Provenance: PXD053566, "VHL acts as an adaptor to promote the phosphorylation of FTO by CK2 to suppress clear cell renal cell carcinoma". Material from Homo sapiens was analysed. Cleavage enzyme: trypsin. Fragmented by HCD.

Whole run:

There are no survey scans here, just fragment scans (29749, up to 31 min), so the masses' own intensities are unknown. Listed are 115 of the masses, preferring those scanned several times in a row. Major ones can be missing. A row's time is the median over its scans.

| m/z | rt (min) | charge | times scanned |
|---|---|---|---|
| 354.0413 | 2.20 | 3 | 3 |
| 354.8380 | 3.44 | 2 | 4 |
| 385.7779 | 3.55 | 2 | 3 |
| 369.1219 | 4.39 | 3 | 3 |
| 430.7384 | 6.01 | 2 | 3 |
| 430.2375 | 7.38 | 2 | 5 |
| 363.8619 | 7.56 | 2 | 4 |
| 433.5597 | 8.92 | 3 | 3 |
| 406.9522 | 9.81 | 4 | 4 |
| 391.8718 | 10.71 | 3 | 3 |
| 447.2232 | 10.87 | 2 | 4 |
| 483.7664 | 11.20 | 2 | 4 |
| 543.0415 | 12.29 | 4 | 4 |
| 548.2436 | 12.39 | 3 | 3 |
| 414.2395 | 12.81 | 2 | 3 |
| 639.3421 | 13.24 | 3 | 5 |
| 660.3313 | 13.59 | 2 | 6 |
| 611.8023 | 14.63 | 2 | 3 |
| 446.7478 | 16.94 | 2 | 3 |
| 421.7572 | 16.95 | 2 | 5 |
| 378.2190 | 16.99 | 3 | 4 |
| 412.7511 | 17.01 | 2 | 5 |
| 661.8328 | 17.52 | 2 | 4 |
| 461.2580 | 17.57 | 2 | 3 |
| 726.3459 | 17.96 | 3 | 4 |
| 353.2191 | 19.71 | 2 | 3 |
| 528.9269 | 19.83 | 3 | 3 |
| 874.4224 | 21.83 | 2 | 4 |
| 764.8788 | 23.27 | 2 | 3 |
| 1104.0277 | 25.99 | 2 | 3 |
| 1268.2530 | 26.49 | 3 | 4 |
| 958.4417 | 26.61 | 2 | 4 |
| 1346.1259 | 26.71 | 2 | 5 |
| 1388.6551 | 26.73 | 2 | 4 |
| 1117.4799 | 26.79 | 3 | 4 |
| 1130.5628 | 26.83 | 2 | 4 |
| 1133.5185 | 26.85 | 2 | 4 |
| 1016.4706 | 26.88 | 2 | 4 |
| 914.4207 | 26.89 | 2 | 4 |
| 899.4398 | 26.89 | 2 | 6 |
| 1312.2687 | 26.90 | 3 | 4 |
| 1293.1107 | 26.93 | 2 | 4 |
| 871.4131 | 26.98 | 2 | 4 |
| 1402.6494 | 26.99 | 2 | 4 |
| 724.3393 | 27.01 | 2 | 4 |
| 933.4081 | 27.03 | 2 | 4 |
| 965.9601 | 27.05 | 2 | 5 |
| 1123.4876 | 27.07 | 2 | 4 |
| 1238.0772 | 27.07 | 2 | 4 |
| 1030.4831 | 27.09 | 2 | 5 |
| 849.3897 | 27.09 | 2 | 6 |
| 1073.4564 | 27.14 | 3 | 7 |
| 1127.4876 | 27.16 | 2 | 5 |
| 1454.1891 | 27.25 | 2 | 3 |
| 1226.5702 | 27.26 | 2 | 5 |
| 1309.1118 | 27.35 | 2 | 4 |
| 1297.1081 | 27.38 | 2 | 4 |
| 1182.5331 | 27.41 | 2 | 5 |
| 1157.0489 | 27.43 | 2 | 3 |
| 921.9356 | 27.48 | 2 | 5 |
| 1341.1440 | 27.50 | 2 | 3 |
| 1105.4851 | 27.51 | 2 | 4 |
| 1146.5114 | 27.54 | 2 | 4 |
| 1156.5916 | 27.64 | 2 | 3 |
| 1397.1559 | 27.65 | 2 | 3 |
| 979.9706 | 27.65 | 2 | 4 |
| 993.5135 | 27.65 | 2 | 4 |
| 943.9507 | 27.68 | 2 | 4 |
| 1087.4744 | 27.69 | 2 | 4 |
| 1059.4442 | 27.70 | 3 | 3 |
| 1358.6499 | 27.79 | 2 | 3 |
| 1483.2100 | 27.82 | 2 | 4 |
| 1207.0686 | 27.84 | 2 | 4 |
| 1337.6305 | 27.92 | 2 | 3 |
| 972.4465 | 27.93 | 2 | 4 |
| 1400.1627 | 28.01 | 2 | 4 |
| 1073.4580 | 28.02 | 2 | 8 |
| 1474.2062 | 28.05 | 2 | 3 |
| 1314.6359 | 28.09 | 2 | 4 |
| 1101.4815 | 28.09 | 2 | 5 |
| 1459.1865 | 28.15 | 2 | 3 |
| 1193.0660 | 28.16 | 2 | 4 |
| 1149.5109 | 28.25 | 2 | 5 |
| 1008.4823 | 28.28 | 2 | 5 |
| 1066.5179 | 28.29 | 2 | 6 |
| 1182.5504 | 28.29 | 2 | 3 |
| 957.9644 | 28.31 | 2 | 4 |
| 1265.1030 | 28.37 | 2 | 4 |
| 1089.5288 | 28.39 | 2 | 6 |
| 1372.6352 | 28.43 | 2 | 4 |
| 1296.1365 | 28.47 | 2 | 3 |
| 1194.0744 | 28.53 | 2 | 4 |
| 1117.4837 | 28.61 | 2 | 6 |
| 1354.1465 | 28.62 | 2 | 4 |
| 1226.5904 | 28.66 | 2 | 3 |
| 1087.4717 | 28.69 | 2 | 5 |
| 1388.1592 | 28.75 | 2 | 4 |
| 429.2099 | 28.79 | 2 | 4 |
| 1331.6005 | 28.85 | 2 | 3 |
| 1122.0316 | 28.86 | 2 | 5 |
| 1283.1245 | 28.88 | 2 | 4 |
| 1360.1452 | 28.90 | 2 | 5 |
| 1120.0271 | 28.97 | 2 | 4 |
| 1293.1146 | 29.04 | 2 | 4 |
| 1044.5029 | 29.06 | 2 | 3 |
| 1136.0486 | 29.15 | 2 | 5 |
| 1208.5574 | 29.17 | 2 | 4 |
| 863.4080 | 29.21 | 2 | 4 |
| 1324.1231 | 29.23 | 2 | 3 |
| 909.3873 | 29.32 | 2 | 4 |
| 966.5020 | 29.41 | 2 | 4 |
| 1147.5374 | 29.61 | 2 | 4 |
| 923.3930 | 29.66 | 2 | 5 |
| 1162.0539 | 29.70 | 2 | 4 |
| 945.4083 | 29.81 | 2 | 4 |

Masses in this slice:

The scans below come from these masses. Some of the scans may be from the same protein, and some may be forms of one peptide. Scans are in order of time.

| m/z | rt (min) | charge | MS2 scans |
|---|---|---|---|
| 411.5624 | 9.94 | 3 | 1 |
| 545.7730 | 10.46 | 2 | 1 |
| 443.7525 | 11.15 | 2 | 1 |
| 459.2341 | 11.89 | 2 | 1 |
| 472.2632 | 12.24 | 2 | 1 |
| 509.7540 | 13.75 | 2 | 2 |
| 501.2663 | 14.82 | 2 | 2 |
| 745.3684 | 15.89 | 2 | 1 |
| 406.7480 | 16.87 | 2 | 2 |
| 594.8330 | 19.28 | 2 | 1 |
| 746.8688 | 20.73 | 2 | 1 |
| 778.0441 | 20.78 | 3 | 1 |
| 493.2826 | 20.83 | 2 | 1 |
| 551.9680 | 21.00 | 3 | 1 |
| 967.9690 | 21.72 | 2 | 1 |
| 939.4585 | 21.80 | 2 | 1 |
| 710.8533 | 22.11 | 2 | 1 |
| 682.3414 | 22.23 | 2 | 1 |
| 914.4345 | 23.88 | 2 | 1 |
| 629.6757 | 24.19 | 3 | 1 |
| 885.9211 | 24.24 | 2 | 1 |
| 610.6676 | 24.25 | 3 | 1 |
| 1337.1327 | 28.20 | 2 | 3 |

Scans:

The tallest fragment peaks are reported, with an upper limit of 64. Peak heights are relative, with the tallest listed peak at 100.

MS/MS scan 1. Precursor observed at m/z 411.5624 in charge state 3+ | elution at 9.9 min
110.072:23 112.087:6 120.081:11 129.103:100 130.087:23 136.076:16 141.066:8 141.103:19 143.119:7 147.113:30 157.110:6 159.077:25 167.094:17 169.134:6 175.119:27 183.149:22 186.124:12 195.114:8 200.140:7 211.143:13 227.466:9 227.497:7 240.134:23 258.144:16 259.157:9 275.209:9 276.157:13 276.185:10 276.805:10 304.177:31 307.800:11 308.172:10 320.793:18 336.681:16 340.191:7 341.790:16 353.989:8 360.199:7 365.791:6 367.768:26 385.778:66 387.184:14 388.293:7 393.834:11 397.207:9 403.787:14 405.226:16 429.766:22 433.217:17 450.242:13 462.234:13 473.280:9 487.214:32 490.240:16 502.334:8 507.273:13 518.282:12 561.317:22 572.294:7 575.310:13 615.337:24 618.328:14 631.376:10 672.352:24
Rank 1: RFE[Carbamidomethyl]KPLEEK (low, 60%); else [Carbamidomethyl]-RFEKPLEEK (very low, 5%)
Positional isomers that this scan does not fully resolve.
Peaks accounted for, taking the likeliest candidate: {"129.103": "y1-H2O", "304.177": "b2", "147.113": "y1", "615.337": "y5", "130.087": "y1-NH3", "490.240": "b3", "258.144": "y2-H2O", "387.184": "y3-H2O", "276.157": "y2", "462.234": "int. FE[Carbamidomethyl]K", "518.282": "y4", "120.081": "imm. F", "308.172": "y5++", "276.185": "a2", "112.087": "imm. R-NH3"}

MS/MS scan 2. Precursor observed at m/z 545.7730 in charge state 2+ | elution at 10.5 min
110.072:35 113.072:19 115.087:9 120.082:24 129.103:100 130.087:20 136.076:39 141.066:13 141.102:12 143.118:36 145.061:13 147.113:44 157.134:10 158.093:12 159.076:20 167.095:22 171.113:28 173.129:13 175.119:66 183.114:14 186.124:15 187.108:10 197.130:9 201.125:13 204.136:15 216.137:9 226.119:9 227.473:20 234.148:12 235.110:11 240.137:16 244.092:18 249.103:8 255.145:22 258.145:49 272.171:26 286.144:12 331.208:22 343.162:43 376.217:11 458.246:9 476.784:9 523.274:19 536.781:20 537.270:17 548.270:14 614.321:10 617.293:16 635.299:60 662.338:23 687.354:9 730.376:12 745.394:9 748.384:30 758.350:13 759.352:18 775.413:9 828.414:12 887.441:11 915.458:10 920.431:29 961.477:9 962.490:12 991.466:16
Rank 1: VAD[Carbamidomethyl]ISGDTQK (fairly high, 90%)
Peaks accounted for: {"129.103": "y1-H2O", "635.299": "y6", "258.145": "y2-NH3", "147.113": "y1", "343.162": "b3", "143.118": "a2", "748.384": "y7", "920.431": "y8", "171.113": "b2", "130.087": "y1-NH3", "617.293": "y6-H2O", "991.466": "y9", "548.270": "y5", "730.376": "y7-H2O", "376.217": "y3"}

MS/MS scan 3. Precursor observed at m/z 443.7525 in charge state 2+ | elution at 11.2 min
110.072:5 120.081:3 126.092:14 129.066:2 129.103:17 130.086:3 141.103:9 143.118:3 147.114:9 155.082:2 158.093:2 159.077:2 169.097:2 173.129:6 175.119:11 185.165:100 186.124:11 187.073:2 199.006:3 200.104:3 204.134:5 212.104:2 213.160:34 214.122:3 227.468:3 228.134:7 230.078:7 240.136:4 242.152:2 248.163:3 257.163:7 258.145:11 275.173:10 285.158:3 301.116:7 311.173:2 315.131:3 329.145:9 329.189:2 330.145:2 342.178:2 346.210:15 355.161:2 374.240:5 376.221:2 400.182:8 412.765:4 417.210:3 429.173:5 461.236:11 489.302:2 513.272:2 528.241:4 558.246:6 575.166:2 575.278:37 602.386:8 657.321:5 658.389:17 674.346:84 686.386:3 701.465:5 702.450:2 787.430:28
Rank 1: VLVNDAQK (high, 99%)
Peaks accounted for: {"185.165": "a2", "674.346": "y6", "575.278": "y5", "213.160": "b2", "787.430": "y7", "129.103": "y1-H2O", "346.210": "y3", "461.236": "y4", "258.145": "y2-NH3", "275.173": "y2", "329.145": "int. VND", "147.114": "y1", "400.182": "int. VNDA", "301.116": "int. NDA", "257.163": "y2-H2O", "230.078": "int. ND", "558.246": "y5-NH3", "429.173": "int. NDAQ", "657.321": "y6-NH3", "130.086": "y1-NH3", "315.131": "int. DAQ", "200.104": "int. AQ", "159.077": "int. DA-CO", "187.073": "int. DA"}
Probably co-isolated: IGGGGVQLGK (2+, m/z 443.26): y2 204.134, b3 228.134, b4 285.158, b5 342.178, y7 658.389

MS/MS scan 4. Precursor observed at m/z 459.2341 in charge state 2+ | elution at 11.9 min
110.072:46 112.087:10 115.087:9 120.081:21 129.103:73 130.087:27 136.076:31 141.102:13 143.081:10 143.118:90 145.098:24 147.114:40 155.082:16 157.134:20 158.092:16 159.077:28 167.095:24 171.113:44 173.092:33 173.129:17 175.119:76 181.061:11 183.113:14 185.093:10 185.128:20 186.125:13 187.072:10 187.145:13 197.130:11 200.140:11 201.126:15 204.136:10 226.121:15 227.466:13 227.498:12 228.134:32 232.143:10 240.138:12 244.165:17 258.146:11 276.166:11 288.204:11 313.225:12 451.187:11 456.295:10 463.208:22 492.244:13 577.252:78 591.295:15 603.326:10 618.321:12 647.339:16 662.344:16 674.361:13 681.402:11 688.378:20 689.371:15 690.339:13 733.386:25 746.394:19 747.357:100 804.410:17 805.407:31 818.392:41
Rank 1: VAGINAC[Carbamidomethyl]GR (high, 99%)
Peaks accounted for: {"747.357": "y7", "143.118": "a2", "577.252": "y5", "175.119": "y1", "171.113": "b2", "818.392": "y8", "228.134": "b3", "463.208": "y4", "158.092": "y1-NH3", "690.339": "y6", "200.140": "a3", "232.143": "y2", "112.087": "imm. R-NH3"}

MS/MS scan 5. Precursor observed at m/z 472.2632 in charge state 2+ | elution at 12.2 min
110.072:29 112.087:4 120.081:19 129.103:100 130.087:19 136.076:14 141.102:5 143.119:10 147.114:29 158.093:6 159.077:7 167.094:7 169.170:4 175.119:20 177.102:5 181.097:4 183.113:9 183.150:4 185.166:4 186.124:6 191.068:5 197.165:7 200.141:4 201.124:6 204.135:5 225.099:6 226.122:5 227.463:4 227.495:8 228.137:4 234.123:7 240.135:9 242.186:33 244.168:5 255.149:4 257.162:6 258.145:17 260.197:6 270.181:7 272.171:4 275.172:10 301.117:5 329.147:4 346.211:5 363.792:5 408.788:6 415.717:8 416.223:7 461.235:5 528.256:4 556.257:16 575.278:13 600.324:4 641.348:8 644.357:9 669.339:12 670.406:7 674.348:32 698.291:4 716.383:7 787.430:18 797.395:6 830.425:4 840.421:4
Compared with scan 3, this peptide measures about 57.02 Da heavier. The peaks in common include scan 3's y1, y2, y3, y4, y5, y6 and y7. Moved by the same mass: that scan's b2 to 270.181.
Rank 1: [Carbamidomethyl]-VLVNDAQK (fairly high, 90%)
Peaks accounted for: {"129.103": "a1", "242.186": "a2", "674.348": "y6", "147.114": "y1", "130.087": "y1-NH3", "787.430": "y7", "258.145": "y2-NH3", "575.278": "y5", "275.172": "y2", "270.181": "b2", "257.162": "y2-H2O", "346.211": "y3", "461.235": "y4", "301.117": "int. NDA", "329.147": "int. VND"}

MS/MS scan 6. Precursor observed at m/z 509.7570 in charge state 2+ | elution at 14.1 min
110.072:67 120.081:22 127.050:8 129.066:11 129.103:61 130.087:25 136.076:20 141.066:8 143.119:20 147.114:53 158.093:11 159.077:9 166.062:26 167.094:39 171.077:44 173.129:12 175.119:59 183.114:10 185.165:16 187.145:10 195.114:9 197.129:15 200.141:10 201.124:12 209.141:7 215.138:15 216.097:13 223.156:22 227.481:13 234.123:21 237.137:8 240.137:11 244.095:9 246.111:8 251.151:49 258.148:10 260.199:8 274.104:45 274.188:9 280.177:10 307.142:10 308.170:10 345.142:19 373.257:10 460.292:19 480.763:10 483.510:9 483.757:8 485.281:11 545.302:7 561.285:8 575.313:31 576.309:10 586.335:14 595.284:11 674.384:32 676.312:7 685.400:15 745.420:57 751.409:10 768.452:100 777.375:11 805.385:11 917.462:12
Rank 1: TD[Carbamidomethyl]AVDSVVR (low, 45%); else [Carbamidomethyl]-TDAVDSVVR (low, 40%)
Positional isomers that this scan does not fully resolve.
Peaks accounted for, taking the likeliest candidate: {"175.119": "y1", "745.420": "y7", "274.104": "b2", "674.384": "y6", "575.313": "y5", "345.142": "b3", "460.292": "y4", "917.462": "y8", "158.093": "y1-NH3", "373.257": "y3", "274.188": "y2", "246.111": "a2"}

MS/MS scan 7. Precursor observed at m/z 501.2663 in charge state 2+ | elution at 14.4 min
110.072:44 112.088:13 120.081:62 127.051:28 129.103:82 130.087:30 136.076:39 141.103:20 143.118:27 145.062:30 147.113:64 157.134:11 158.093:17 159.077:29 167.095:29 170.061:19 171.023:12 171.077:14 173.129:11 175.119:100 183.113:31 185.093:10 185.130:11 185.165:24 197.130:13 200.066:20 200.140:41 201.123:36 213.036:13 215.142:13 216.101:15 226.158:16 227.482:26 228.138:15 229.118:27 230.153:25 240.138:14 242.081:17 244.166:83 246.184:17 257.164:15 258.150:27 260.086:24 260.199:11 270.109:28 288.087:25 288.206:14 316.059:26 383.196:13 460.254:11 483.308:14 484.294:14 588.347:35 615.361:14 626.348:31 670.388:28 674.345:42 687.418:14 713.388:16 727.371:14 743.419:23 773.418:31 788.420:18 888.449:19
Rank 1: LDVGNAE[Carbamidomethyl]VK (medium, 70%)
Peaks accounted for: {"129.103": "y1-H2O", "147.113": "y1", "674.345": "y6", "201.123": "a2", "773.418": "y7", "130.087": "y1-NH3", "229.118": "b2", "888.449": "y8", "246.184": "y2"}

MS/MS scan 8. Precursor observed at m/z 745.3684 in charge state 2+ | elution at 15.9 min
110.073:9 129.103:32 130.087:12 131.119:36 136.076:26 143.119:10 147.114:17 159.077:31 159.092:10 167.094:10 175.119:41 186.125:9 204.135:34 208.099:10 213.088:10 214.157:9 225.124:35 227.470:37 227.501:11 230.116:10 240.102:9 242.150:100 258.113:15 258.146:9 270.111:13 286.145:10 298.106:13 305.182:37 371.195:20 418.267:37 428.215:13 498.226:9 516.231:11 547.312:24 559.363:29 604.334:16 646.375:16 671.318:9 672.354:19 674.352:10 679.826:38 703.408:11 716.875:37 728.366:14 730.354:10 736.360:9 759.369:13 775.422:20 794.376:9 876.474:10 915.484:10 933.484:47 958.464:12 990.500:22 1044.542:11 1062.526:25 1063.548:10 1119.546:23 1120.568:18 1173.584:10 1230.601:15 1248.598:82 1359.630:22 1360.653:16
Rank 1: IQE[Carbamidomethyl]EGTEVELTGK (low, 45%); else IQEE[Carbamidomethyl]GTEVELTGK (very low, 30%)
Positional isomers that this scan does not fully resolve.
Peaks accounted for, taking the likeliest candidate: {"242.150": "b2", "1248.598": "y11", "933.484": "y9", "679.826": "y12-H2O++", "305.182": "y3", "418.267": "y4", "225.124": "b2-NH3", "204.135": "y2", "129.103": "y1-H2O", "159.077": "int. GT", "1062.526": "y10", "547.312": "y5", "1359.630": "y12-NH3", "775.422": "y7", "147.114": "y1", "646.375": "y6", "1230.601": "y11-H2O", "428.215": "b3", "130.087": "y1-NH3", "915.484": "y9-H2O", "876.474": "y8", "214.157": "a2", "186.125": "y2-H2O", "736.360": "precursor-H2O++"}

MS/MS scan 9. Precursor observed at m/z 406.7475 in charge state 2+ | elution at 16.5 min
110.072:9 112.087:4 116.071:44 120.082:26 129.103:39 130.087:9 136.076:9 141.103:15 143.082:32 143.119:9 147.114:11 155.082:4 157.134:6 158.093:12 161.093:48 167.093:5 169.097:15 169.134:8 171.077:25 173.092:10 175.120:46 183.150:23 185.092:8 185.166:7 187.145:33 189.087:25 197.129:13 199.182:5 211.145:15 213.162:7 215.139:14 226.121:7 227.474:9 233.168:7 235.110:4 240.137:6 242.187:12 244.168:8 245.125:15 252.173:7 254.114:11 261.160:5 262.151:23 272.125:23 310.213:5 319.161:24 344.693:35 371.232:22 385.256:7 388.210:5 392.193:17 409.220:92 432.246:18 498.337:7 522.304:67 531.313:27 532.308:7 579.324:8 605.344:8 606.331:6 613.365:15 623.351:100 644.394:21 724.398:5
Rank 1: APLVLKD[Carbamidomethyl] (very low, 35%)
Peaks accounted for: {"531.313": "y4", "319.161": "y2", "371.232": "y6++", "644.394": "y5", "432.246": "y3", "141.103": "a2", "169.097": "b2"}

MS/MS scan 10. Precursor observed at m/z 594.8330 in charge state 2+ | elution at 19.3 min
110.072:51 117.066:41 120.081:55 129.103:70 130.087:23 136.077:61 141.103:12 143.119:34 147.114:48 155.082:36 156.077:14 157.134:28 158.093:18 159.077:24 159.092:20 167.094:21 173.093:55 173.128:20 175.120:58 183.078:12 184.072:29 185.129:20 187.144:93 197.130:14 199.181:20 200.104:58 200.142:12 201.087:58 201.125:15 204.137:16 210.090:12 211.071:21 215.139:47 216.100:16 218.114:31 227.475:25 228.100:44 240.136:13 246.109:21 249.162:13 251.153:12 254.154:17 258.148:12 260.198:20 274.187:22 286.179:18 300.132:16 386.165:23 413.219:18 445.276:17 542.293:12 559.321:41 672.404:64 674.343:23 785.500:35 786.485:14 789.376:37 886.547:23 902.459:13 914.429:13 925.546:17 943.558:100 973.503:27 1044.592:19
Rank 1: [Carbamidomethyl]-STGTLLNNAIK (medium, 80%)
Peaks accounted for: {"943.558": "y9", "129.103": "y1-H2O", "672.404": "y6", "147.114": "y1", "228.100": "b2-H2O", "559.321": "y5", "117.066": "a1", "785.500": "y7", "218.114": "a2", "386.165": "b4-H2O", "886.547": "y8", "130.087": "y1-NH3", "246.109": "b2", "260.198": "y2", "1044.592": "y10", "925.546": "y9-H2O", "445.276": "y4", "300.132": "int. NNA", "542.293": "y5-NH3"}

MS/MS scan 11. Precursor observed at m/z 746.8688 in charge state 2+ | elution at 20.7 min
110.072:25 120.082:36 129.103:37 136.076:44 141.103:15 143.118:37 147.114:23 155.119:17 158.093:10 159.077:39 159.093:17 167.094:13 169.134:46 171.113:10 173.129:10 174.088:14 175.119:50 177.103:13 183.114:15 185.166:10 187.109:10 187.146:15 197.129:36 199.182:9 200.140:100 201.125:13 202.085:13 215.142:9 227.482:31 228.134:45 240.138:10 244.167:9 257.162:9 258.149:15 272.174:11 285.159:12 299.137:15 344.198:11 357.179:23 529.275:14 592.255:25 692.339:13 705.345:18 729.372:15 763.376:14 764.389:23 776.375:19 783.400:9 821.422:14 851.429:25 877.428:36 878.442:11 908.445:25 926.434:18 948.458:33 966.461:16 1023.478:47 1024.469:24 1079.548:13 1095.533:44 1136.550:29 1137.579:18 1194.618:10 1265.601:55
Rank 1: NIEID[Carbamidomethyl]SPYEISR (low, 50%); else NIEIDSPYE[Carbamidomethyl]ISR (very low, 20%)
Positional isomers that this scan does not fully resolve.
Peaks accounted for, taking the likeliest candidate: {"200.140": "a2", "1265.601": "y10", "175.119": "y1", "1023.478": "y8", "228.134": "b2", "136.076": "imm. Y", "1136.550": "y9", "851.429": "y7", "764.389": "y6", "357.179": "b3", "158.093": "y1-NH3"}

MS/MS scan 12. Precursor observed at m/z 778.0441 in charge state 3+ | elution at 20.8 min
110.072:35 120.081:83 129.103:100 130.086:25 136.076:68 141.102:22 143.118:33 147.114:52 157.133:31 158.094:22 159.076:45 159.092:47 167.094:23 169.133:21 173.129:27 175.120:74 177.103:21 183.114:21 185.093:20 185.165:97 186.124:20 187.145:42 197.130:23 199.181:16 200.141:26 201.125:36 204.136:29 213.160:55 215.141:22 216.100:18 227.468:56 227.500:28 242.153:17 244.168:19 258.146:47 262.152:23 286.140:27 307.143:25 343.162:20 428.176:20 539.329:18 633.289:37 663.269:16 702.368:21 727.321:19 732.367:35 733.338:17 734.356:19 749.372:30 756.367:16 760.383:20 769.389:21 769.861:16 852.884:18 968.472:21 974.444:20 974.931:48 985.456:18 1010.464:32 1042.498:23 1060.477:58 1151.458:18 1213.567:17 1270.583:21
Rank 1: not identified

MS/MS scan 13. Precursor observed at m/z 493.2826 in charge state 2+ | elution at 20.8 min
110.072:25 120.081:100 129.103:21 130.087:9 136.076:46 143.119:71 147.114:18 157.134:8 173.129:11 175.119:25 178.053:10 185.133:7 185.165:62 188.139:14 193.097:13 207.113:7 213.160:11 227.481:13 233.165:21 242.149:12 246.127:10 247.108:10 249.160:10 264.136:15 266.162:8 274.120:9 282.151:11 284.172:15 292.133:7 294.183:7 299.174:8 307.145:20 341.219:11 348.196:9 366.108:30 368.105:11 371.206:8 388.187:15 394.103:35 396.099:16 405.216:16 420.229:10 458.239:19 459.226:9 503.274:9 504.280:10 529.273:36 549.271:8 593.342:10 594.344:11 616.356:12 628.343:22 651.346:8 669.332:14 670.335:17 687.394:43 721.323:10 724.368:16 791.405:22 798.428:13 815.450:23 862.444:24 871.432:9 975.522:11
Rank 1: [Carbamidomethyl]-IQAIAWAR (medium, 70%)
Peaks accounted for: {"143.119": "a1", "687.394": "y6", "175.119": "y1", "815.450": "y7", "798.428": "y7-NH3", "616.356": "y5", "503.274": "y4", "299.174": "b2"}

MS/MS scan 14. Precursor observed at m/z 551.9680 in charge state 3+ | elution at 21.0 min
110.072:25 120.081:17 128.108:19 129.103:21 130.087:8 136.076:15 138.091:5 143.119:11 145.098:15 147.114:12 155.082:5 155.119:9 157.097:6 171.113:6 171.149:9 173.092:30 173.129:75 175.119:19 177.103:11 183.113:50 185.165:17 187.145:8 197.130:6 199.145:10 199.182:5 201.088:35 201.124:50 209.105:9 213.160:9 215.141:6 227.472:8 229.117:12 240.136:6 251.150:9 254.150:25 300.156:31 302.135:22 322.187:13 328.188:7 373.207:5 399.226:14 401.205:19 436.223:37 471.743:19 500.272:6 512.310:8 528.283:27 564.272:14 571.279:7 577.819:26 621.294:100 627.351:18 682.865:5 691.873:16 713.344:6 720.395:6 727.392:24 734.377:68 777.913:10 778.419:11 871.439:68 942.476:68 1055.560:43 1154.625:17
Rank 1: VTAEVVLAHLGGGSTSR (high, 99%)
Peaks accounted for: {"621.294": "y7", "173.129": "a2", "942.476": "y10", "734.377": "y8", "871.439": "y9", "201.124": "b2", "183.113": "b2-H2O", "1055.560": "y11", "436.223": "y9++", "201.088": "int. AE", "300.156": "int. AEV", "173.092": "int. TA", "528.283": "y11++", "577.819": "y12++", "110.072": "imm. H", "254.150": "b3-H2O", "727.392": "y15++", "302.135": "int. TAE", "175.119": "y1", "401.205": "b4", "471.743": "y10++", "627.351": "y13++", "185.165": "int. VL-CO", "1154.625": "y12", "691.873": "y14++", "145.098": "int. TA-CO", "564.272": "y6", "399.226": "int. AEVV", "322.187": "int. LAH", "229.117": "int. EV", "143.119": "int. LG-CO", "778.419": "y16++ 13C", "199.145": "int. VV", "777.913": "y16++", "209.105": "int. AH", "171.149": "int. VV-CO", "213.160": "int. VL", "251.150": "int. HL", "328.188": "int. EVV", "500.272": "b5", "171.113": "int. LG", "155.082": "int. TA-H2O", "373.207": "a4", "682.865": "y14-H2O++"}

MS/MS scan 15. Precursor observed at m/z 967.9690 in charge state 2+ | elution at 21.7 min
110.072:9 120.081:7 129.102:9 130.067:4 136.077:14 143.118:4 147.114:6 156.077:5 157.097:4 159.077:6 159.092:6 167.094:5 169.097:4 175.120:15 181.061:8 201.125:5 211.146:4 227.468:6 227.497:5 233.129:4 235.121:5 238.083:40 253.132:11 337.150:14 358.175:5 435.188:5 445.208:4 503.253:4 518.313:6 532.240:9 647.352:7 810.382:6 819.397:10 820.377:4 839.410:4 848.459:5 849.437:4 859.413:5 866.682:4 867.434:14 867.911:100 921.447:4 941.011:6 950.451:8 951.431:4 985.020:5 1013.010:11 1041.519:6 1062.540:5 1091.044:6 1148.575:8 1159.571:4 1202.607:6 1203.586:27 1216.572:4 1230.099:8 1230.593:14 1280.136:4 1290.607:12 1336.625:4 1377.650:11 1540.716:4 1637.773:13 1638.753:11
Rank 1: LSPPYSSPQEFAQD[Carbamidomethyl]VGR (medium, 70%)
Peaks accounted for: {"867.911": "y15++", "1203.586": "y10", "175.120": "y1", "136.077": "imm. Y", "1637.773": "y14", "1290.607": "y11", "1377.650": "y12", "819.397": "y14++", "129.102": "int. VG-CO", "120.081": "imm. F", "810.382": "y14-H2O++", "201.125": "b2", "859.413": "y15-NH3++", "435.188": "int. PYSS", "503.253": "y4", "1540.716": "y13", "157.097": "int. VG", "1216.572": "b11-NH3", "849.437": "y7"}

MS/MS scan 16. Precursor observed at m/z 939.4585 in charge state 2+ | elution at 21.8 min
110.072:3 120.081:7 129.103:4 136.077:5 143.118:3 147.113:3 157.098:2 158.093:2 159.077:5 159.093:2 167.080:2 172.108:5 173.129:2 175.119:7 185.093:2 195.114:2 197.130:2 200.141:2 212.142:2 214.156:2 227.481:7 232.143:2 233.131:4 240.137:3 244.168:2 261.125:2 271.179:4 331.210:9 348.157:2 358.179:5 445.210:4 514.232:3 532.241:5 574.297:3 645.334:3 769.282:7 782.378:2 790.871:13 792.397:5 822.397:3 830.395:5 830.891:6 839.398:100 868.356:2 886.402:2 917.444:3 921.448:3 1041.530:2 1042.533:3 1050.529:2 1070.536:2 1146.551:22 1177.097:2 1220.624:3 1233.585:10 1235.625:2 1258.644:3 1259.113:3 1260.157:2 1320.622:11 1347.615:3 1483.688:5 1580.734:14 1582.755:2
Rank 1: LSPPYSSPQEFAQDVGR (high, 99%)
Peaks accounted for: {"839.398": "y15++", "1146.551": "y10", "1580.734": "y14", "790.871": "y14++", "1320.622": "y12", "1233.585": "b11", "331.210": "y3", "175.119": "y1", "120.081": "imm. F", "830.891": "y15-NH3++", "830.395": "y15-H2O++", "358.179": "int. PPY", "1483.688": "y13", "532.241": "int. PPYSS", "792.397": "y7", "136.077": "imm. Y", "445.210": "int. SPPY", "233.131": "int. PY-CO", "129.103": "int. VG-CO", "645.334": "b6", "921.448": "y8", "574.297": "y5", "232.143": "y2", "185.093": "int. SP", "157.098": "int. VG", "173.129": "a2", "348.157": "int. PYS", "261.125": "int. PY", "158.093": "y1-NH3", "195.114": "int. PP", "167.080": "int. SP-H2O"}

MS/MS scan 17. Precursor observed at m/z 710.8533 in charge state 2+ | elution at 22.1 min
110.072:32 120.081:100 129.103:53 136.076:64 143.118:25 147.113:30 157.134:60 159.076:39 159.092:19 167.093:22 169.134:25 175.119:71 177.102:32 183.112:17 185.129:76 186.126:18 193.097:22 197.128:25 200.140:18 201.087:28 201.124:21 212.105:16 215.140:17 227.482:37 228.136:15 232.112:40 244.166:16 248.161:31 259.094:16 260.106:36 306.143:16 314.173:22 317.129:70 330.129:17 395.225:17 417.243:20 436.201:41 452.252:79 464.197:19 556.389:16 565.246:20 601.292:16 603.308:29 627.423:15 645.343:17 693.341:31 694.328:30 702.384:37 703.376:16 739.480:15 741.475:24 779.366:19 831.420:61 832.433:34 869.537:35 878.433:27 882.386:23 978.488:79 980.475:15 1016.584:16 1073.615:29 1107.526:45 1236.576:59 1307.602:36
Rank 1: IAEEFEVE[Carbamidomethyl]LER (medium, 70%)
Peaks accounted for: {"120.081": "imm. F", "978.488": "y7", "185.129": "b2", "175.119": "y1", "831.420": "y6", "157.134": "a2", "1236.576": "y9", "1107.526": "y8", "702.384": "y5", "1307.602": "y10", "603.308": "y4", "314.173": "b3", "417.243": "y3", "330.129": "int. AEE"}

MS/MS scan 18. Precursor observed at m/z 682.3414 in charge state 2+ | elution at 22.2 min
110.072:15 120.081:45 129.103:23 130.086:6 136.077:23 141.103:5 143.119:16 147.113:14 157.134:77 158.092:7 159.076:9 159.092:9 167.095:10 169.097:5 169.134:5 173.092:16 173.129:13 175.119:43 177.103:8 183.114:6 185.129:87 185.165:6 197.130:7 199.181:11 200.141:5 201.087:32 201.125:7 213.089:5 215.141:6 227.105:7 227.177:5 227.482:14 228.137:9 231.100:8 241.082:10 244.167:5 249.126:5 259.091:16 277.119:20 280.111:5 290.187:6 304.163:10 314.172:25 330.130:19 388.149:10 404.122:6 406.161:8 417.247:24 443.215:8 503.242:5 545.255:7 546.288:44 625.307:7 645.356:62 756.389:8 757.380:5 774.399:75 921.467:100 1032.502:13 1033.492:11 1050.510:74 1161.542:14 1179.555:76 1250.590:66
Rank 1: IAEEFEVELER (high, 99%)
Peaks accounted for: {"921.467": "y7", "185.129": "b2", "157.134": "a2", "1179.555": "y9", "774.399": "y6", "1050.510": "y8", "1250.590": "y10", "645.356": "y5", "120.081": "imm. F", "546.288": "y4", "175.119": "y1", "201.087": "int. AE", "314.172": "b3", "417.247": "y3", "277.119": "int. EF", "330.130": "int. AEE", "259.091": "int. EE", "173.092": "int. AE-CO", "1161.542": "y9-H2O", "1032.502": "y8-H2O", "1033.492": "y8-NH3", "241.082": "int. EE-H2O", "304.163": "y2", "388.149": "int. EEF-H2O", "406.161": "int. EEF", "756.389": "y6-H2O", "231.100": "int. EE-CO", "443.215": "b4", "158.092": "y1-NH3", "757.380": "y6-NH3", "249.126": "int. EF-CO"}

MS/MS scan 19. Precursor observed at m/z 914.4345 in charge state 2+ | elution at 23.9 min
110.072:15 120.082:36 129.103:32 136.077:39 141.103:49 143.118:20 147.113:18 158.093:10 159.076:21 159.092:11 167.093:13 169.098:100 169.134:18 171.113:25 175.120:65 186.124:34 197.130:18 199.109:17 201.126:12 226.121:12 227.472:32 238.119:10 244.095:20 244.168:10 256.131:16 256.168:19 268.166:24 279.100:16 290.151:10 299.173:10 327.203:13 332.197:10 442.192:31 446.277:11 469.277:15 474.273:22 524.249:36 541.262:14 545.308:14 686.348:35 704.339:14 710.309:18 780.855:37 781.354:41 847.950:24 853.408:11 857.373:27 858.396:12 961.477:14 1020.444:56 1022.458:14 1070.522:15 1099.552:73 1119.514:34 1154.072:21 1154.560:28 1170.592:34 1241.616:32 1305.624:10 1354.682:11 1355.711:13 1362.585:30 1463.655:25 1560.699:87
Rank 1: APVPTGE[Carbamidomethyl]VYFADSFDR (medium, 75%)
Peaks accounted for: {"169.098": "b2", "1560.699": "y13", "175.120": "y1", "1020.444": "y8", "141.103": "a2", "781.354": "y13++ 13C", "136.077": "imm. Y", "780.855": "y13++", "524.249": "y4", "120.082": "imm. F", "1119.514": "y9", "442.192": "int. PTGE[Carbamidomethyl]", "857.373": "y7", "171.113": "int. PT-CO", "1463.655": "y12", "268.166": "b3", "159.076": "int. TG", "244.095": "int. GE[Carbamidomethyl]", "710.309": "y6", "197.130": "int. PV", "169.134": "int. PV-CO", "199.109": "int. PT", "256.131": "int. PTG", "541.262": "int. PTGE[Carbamidomethyl]V", "158.093": "y1-NH3", "290.151": "y2", "238.119": "int. PTG-H2O"}

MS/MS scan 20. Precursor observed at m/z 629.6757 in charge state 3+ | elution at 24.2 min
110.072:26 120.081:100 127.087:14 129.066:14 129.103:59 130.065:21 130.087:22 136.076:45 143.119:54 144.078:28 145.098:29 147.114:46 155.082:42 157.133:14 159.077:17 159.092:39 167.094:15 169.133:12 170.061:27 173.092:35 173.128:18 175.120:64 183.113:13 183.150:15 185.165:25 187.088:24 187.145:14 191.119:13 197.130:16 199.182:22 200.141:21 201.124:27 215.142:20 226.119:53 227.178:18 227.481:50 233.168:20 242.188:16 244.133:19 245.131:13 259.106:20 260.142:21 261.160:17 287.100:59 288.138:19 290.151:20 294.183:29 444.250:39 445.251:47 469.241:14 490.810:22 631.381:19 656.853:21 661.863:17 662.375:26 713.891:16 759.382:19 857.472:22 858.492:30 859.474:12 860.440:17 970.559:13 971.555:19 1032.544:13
Rank 1: ATAAFILANEH[Carbamidomethyl]NVALFK (very low, 25%); else ATAAFILANE[Carbamidomethyl]HNVALFK (very low, 15%)
Positional isomers that this scan does not fully resolve.
Peaks accounted for, taking the likeliest candidate: {"120.081": "imm. F", "129.103": "y1-H2O", "226.119": "b3-H2O", "147.114": "y1", "155.082": "b2-H2O", "173.092": "b2", "145.098": "a2", "294.183": "y2", "110.072": "imm. H", "130.087": "y1-NH3", "656.853": "y11++", "290.151": "int. AAF", "244.133": "b3"}

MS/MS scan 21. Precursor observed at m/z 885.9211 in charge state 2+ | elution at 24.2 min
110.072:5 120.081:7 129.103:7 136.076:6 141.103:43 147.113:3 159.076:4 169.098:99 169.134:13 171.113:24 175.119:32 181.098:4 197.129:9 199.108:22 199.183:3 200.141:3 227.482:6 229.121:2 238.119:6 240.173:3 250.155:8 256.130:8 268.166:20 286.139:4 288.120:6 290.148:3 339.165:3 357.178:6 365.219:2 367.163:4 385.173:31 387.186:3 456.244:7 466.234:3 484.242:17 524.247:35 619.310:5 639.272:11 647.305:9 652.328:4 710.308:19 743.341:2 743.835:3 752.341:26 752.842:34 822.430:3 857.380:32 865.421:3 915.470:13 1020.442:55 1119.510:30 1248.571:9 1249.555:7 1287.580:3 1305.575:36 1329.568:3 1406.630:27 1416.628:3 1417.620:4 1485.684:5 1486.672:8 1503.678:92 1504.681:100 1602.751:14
Rank 1: APVPTGEVYFADSFDR (high, 99%)
Peaks accounted for: {"1504.681": "y13 13C", "169.098": "b2", "1503.678": "y13", "1020.442": "y8", "141.103": "a2", "1305.575": "y11", "524.247": "y4", "752.842": "y13++ 13C", "175.119": "y1", "857.380": "y7", "385.173": "int. PTGE", "1119.510": "y9", "1406.630": "y12", "752.341": "y13++", "171.113": "int. PT-CO", "199.108": "int. PT", "268.166": "b3", "710.308": "y6", "484.242": "int. PTGEV", "1602.751": "y14", "169.134": "int. PV-CO", "639.272": "y5", "647.305": "int. PTGEVY", "197.129": "int. PV", "250.155": "b3-H2O", "256.130": "int. PTG", "120.081": "imm. F", "238.119": "int. PTG-H2O", "136.076": "imm. Y", "288.120": "int. TGE", "286.139": "int. GEV", "159.076": "int. TG", "181.098": "int. PT-H2O", "652.328": "b7", "240.173": "a3", "387.186": "int. TGEV", "743.835": "y13-NH3++", "290.148": "y2", "743.341": "y13-H2O++", "365.219": "b4"}

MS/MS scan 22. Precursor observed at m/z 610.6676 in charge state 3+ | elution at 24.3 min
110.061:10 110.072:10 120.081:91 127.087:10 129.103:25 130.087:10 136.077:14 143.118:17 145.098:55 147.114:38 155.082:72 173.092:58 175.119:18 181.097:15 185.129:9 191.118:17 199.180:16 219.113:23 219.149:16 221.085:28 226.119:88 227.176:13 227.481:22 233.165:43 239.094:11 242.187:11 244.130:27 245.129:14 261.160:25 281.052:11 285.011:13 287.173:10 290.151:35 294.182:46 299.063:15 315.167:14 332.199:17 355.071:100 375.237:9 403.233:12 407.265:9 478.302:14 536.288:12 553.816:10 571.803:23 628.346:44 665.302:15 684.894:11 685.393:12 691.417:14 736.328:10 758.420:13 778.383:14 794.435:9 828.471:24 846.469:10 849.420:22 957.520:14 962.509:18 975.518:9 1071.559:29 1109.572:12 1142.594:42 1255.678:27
Rank 1: ATAAFILANEHNVALFK (high, 99%)
Peaks accounted for: {"120.081": "imm. F", "226.119": "b3-H2O", "155.082": "b2-H2O", "173.092": "b2", "145.098": "a2", "294.182": "y2", "628.346": "y11++", "233.165": "int. FI-CO", "1142.594": "y10", "147.114": "y1", "290.151": "int. AAF", "1071.559": "y9", "244.130": "b3", "1255.678": "y11", "261.160": "int. FI", "129.103": "y1-H2O", "828.471": "y7", "219.113": "int. AF", "571.803": "y10++", "191.118": "int. AF-CO", "332.199": "int. AFI", "199.180": "int. IL-CO", "691.417": "y6", "957.520": "y8", "315.167": "b4", "478.302": "y4", "758.420": "y13++", "227.176": "int. IL", "536.288": "y9++", "403.233": "int. AAFI", "685.393": "y12++ 13C", "684.894": "y12++", "110.072": "imm. H", "130.087": "y1-NH3", "287.173": "a4", "185.129": "int. LA", "407.265": "y3"}

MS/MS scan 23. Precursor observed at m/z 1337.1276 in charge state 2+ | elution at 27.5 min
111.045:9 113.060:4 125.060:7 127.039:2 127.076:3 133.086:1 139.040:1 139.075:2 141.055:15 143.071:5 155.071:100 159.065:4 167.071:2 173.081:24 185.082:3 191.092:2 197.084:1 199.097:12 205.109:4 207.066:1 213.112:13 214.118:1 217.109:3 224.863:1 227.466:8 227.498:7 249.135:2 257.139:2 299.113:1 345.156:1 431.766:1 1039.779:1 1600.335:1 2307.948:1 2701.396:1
Rank 1: none found

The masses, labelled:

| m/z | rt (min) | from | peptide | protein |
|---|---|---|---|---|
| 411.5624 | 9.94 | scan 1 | RFE[Carbamidomethyl]KPLEEK (uncertain) | SERBP1, if the peptide is right |
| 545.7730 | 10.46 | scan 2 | VAD[Carbamidomethyl]ISGDTQK | SND1 |
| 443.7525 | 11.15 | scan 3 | VLVNDAQK | TRIM28 |
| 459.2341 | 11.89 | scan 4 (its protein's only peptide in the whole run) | VAGINAC[Carbamidomethyl]GR | HCFC1 (rests on one peptide) |
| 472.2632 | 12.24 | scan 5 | [Carbamidomethyl]-VLVNDAQK | TRIM28 |
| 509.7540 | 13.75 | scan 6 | TD[Carbamidomethyl]AVDSVVR (site uncertain) | SND1 |
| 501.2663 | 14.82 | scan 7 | LDVGNAE[Carbamidomethyl]VK (uncertain) | BCAP31, if the peptide is right |
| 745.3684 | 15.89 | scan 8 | IQE[Carbamidomethyl]EGTEVELTGK (only a guess) | A2M of Bos taurus, a contaminant, if the peptide is right |
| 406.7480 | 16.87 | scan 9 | APLVLKD[Carbamidomethyl] (only a guess) | PARK7, if the peptide is right |
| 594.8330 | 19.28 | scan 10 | [Carbamidomethyl]-STGTLLNNAIK (uncertain) | A2M of Bos taurus, a contaminant, if the peptide is right |
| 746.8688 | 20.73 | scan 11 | NIEID[Carbamidomethyl]SPYEISR (only a guess) | RPN1, if the peptide is right |
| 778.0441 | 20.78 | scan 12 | unknown | - |
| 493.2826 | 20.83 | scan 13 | [Carbamidomethyl]-IQAIAWAR (uncertain) | CTPS1, if the peptide is right |
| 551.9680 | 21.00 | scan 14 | VTAEVVLAHLGGGSTSR | RPN1 |
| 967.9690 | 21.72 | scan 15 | LSPPYSSPQEFAQD[Carbamidomethyl]VGR (uncertain) | TRIM28, if the peptide is right |
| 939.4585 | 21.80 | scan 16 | LSPPYSSPQEFAQDVGR | TRIM28 |
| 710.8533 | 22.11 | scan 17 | IAEEFEVE[Carbamidomethyl]LER (uncertain) | PC, if the peptide is right |
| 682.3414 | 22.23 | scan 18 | IAEEFEVELER | PC |
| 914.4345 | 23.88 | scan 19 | APVPTGE[Carbamidomethyl]VYFADSFDR (uncertain) | CANX, if the peptide is right |
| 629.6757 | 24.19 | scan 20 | ATAAFILANEH[Carbamidomethyl]NVALFK (only a guess) | IPO5, if the peptide is right |
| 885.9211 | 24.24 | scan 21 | APVPTGEVYFADSFDR | CANX |
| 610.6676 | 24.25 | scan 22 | ATAAFILANEHNVALFK | IPO5 |
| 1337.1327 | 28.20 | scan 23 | unknown | - |

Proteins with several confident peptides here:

- Scans 2 and 6: 2 peptides of Staphylococcal nuclease domain-containing protein 1 (SND1, Q7KZF4). These scans cover residues 504-513 and 811-819 of its 910 residues.
- Scans 3, 5 and 16: 2 peptides of Transcription intermediary factor 1-beta (TRIM28, Q13263). These scans cover residues 312-319 and 751-767 of its 835 residues. Scan 15 may belong here too.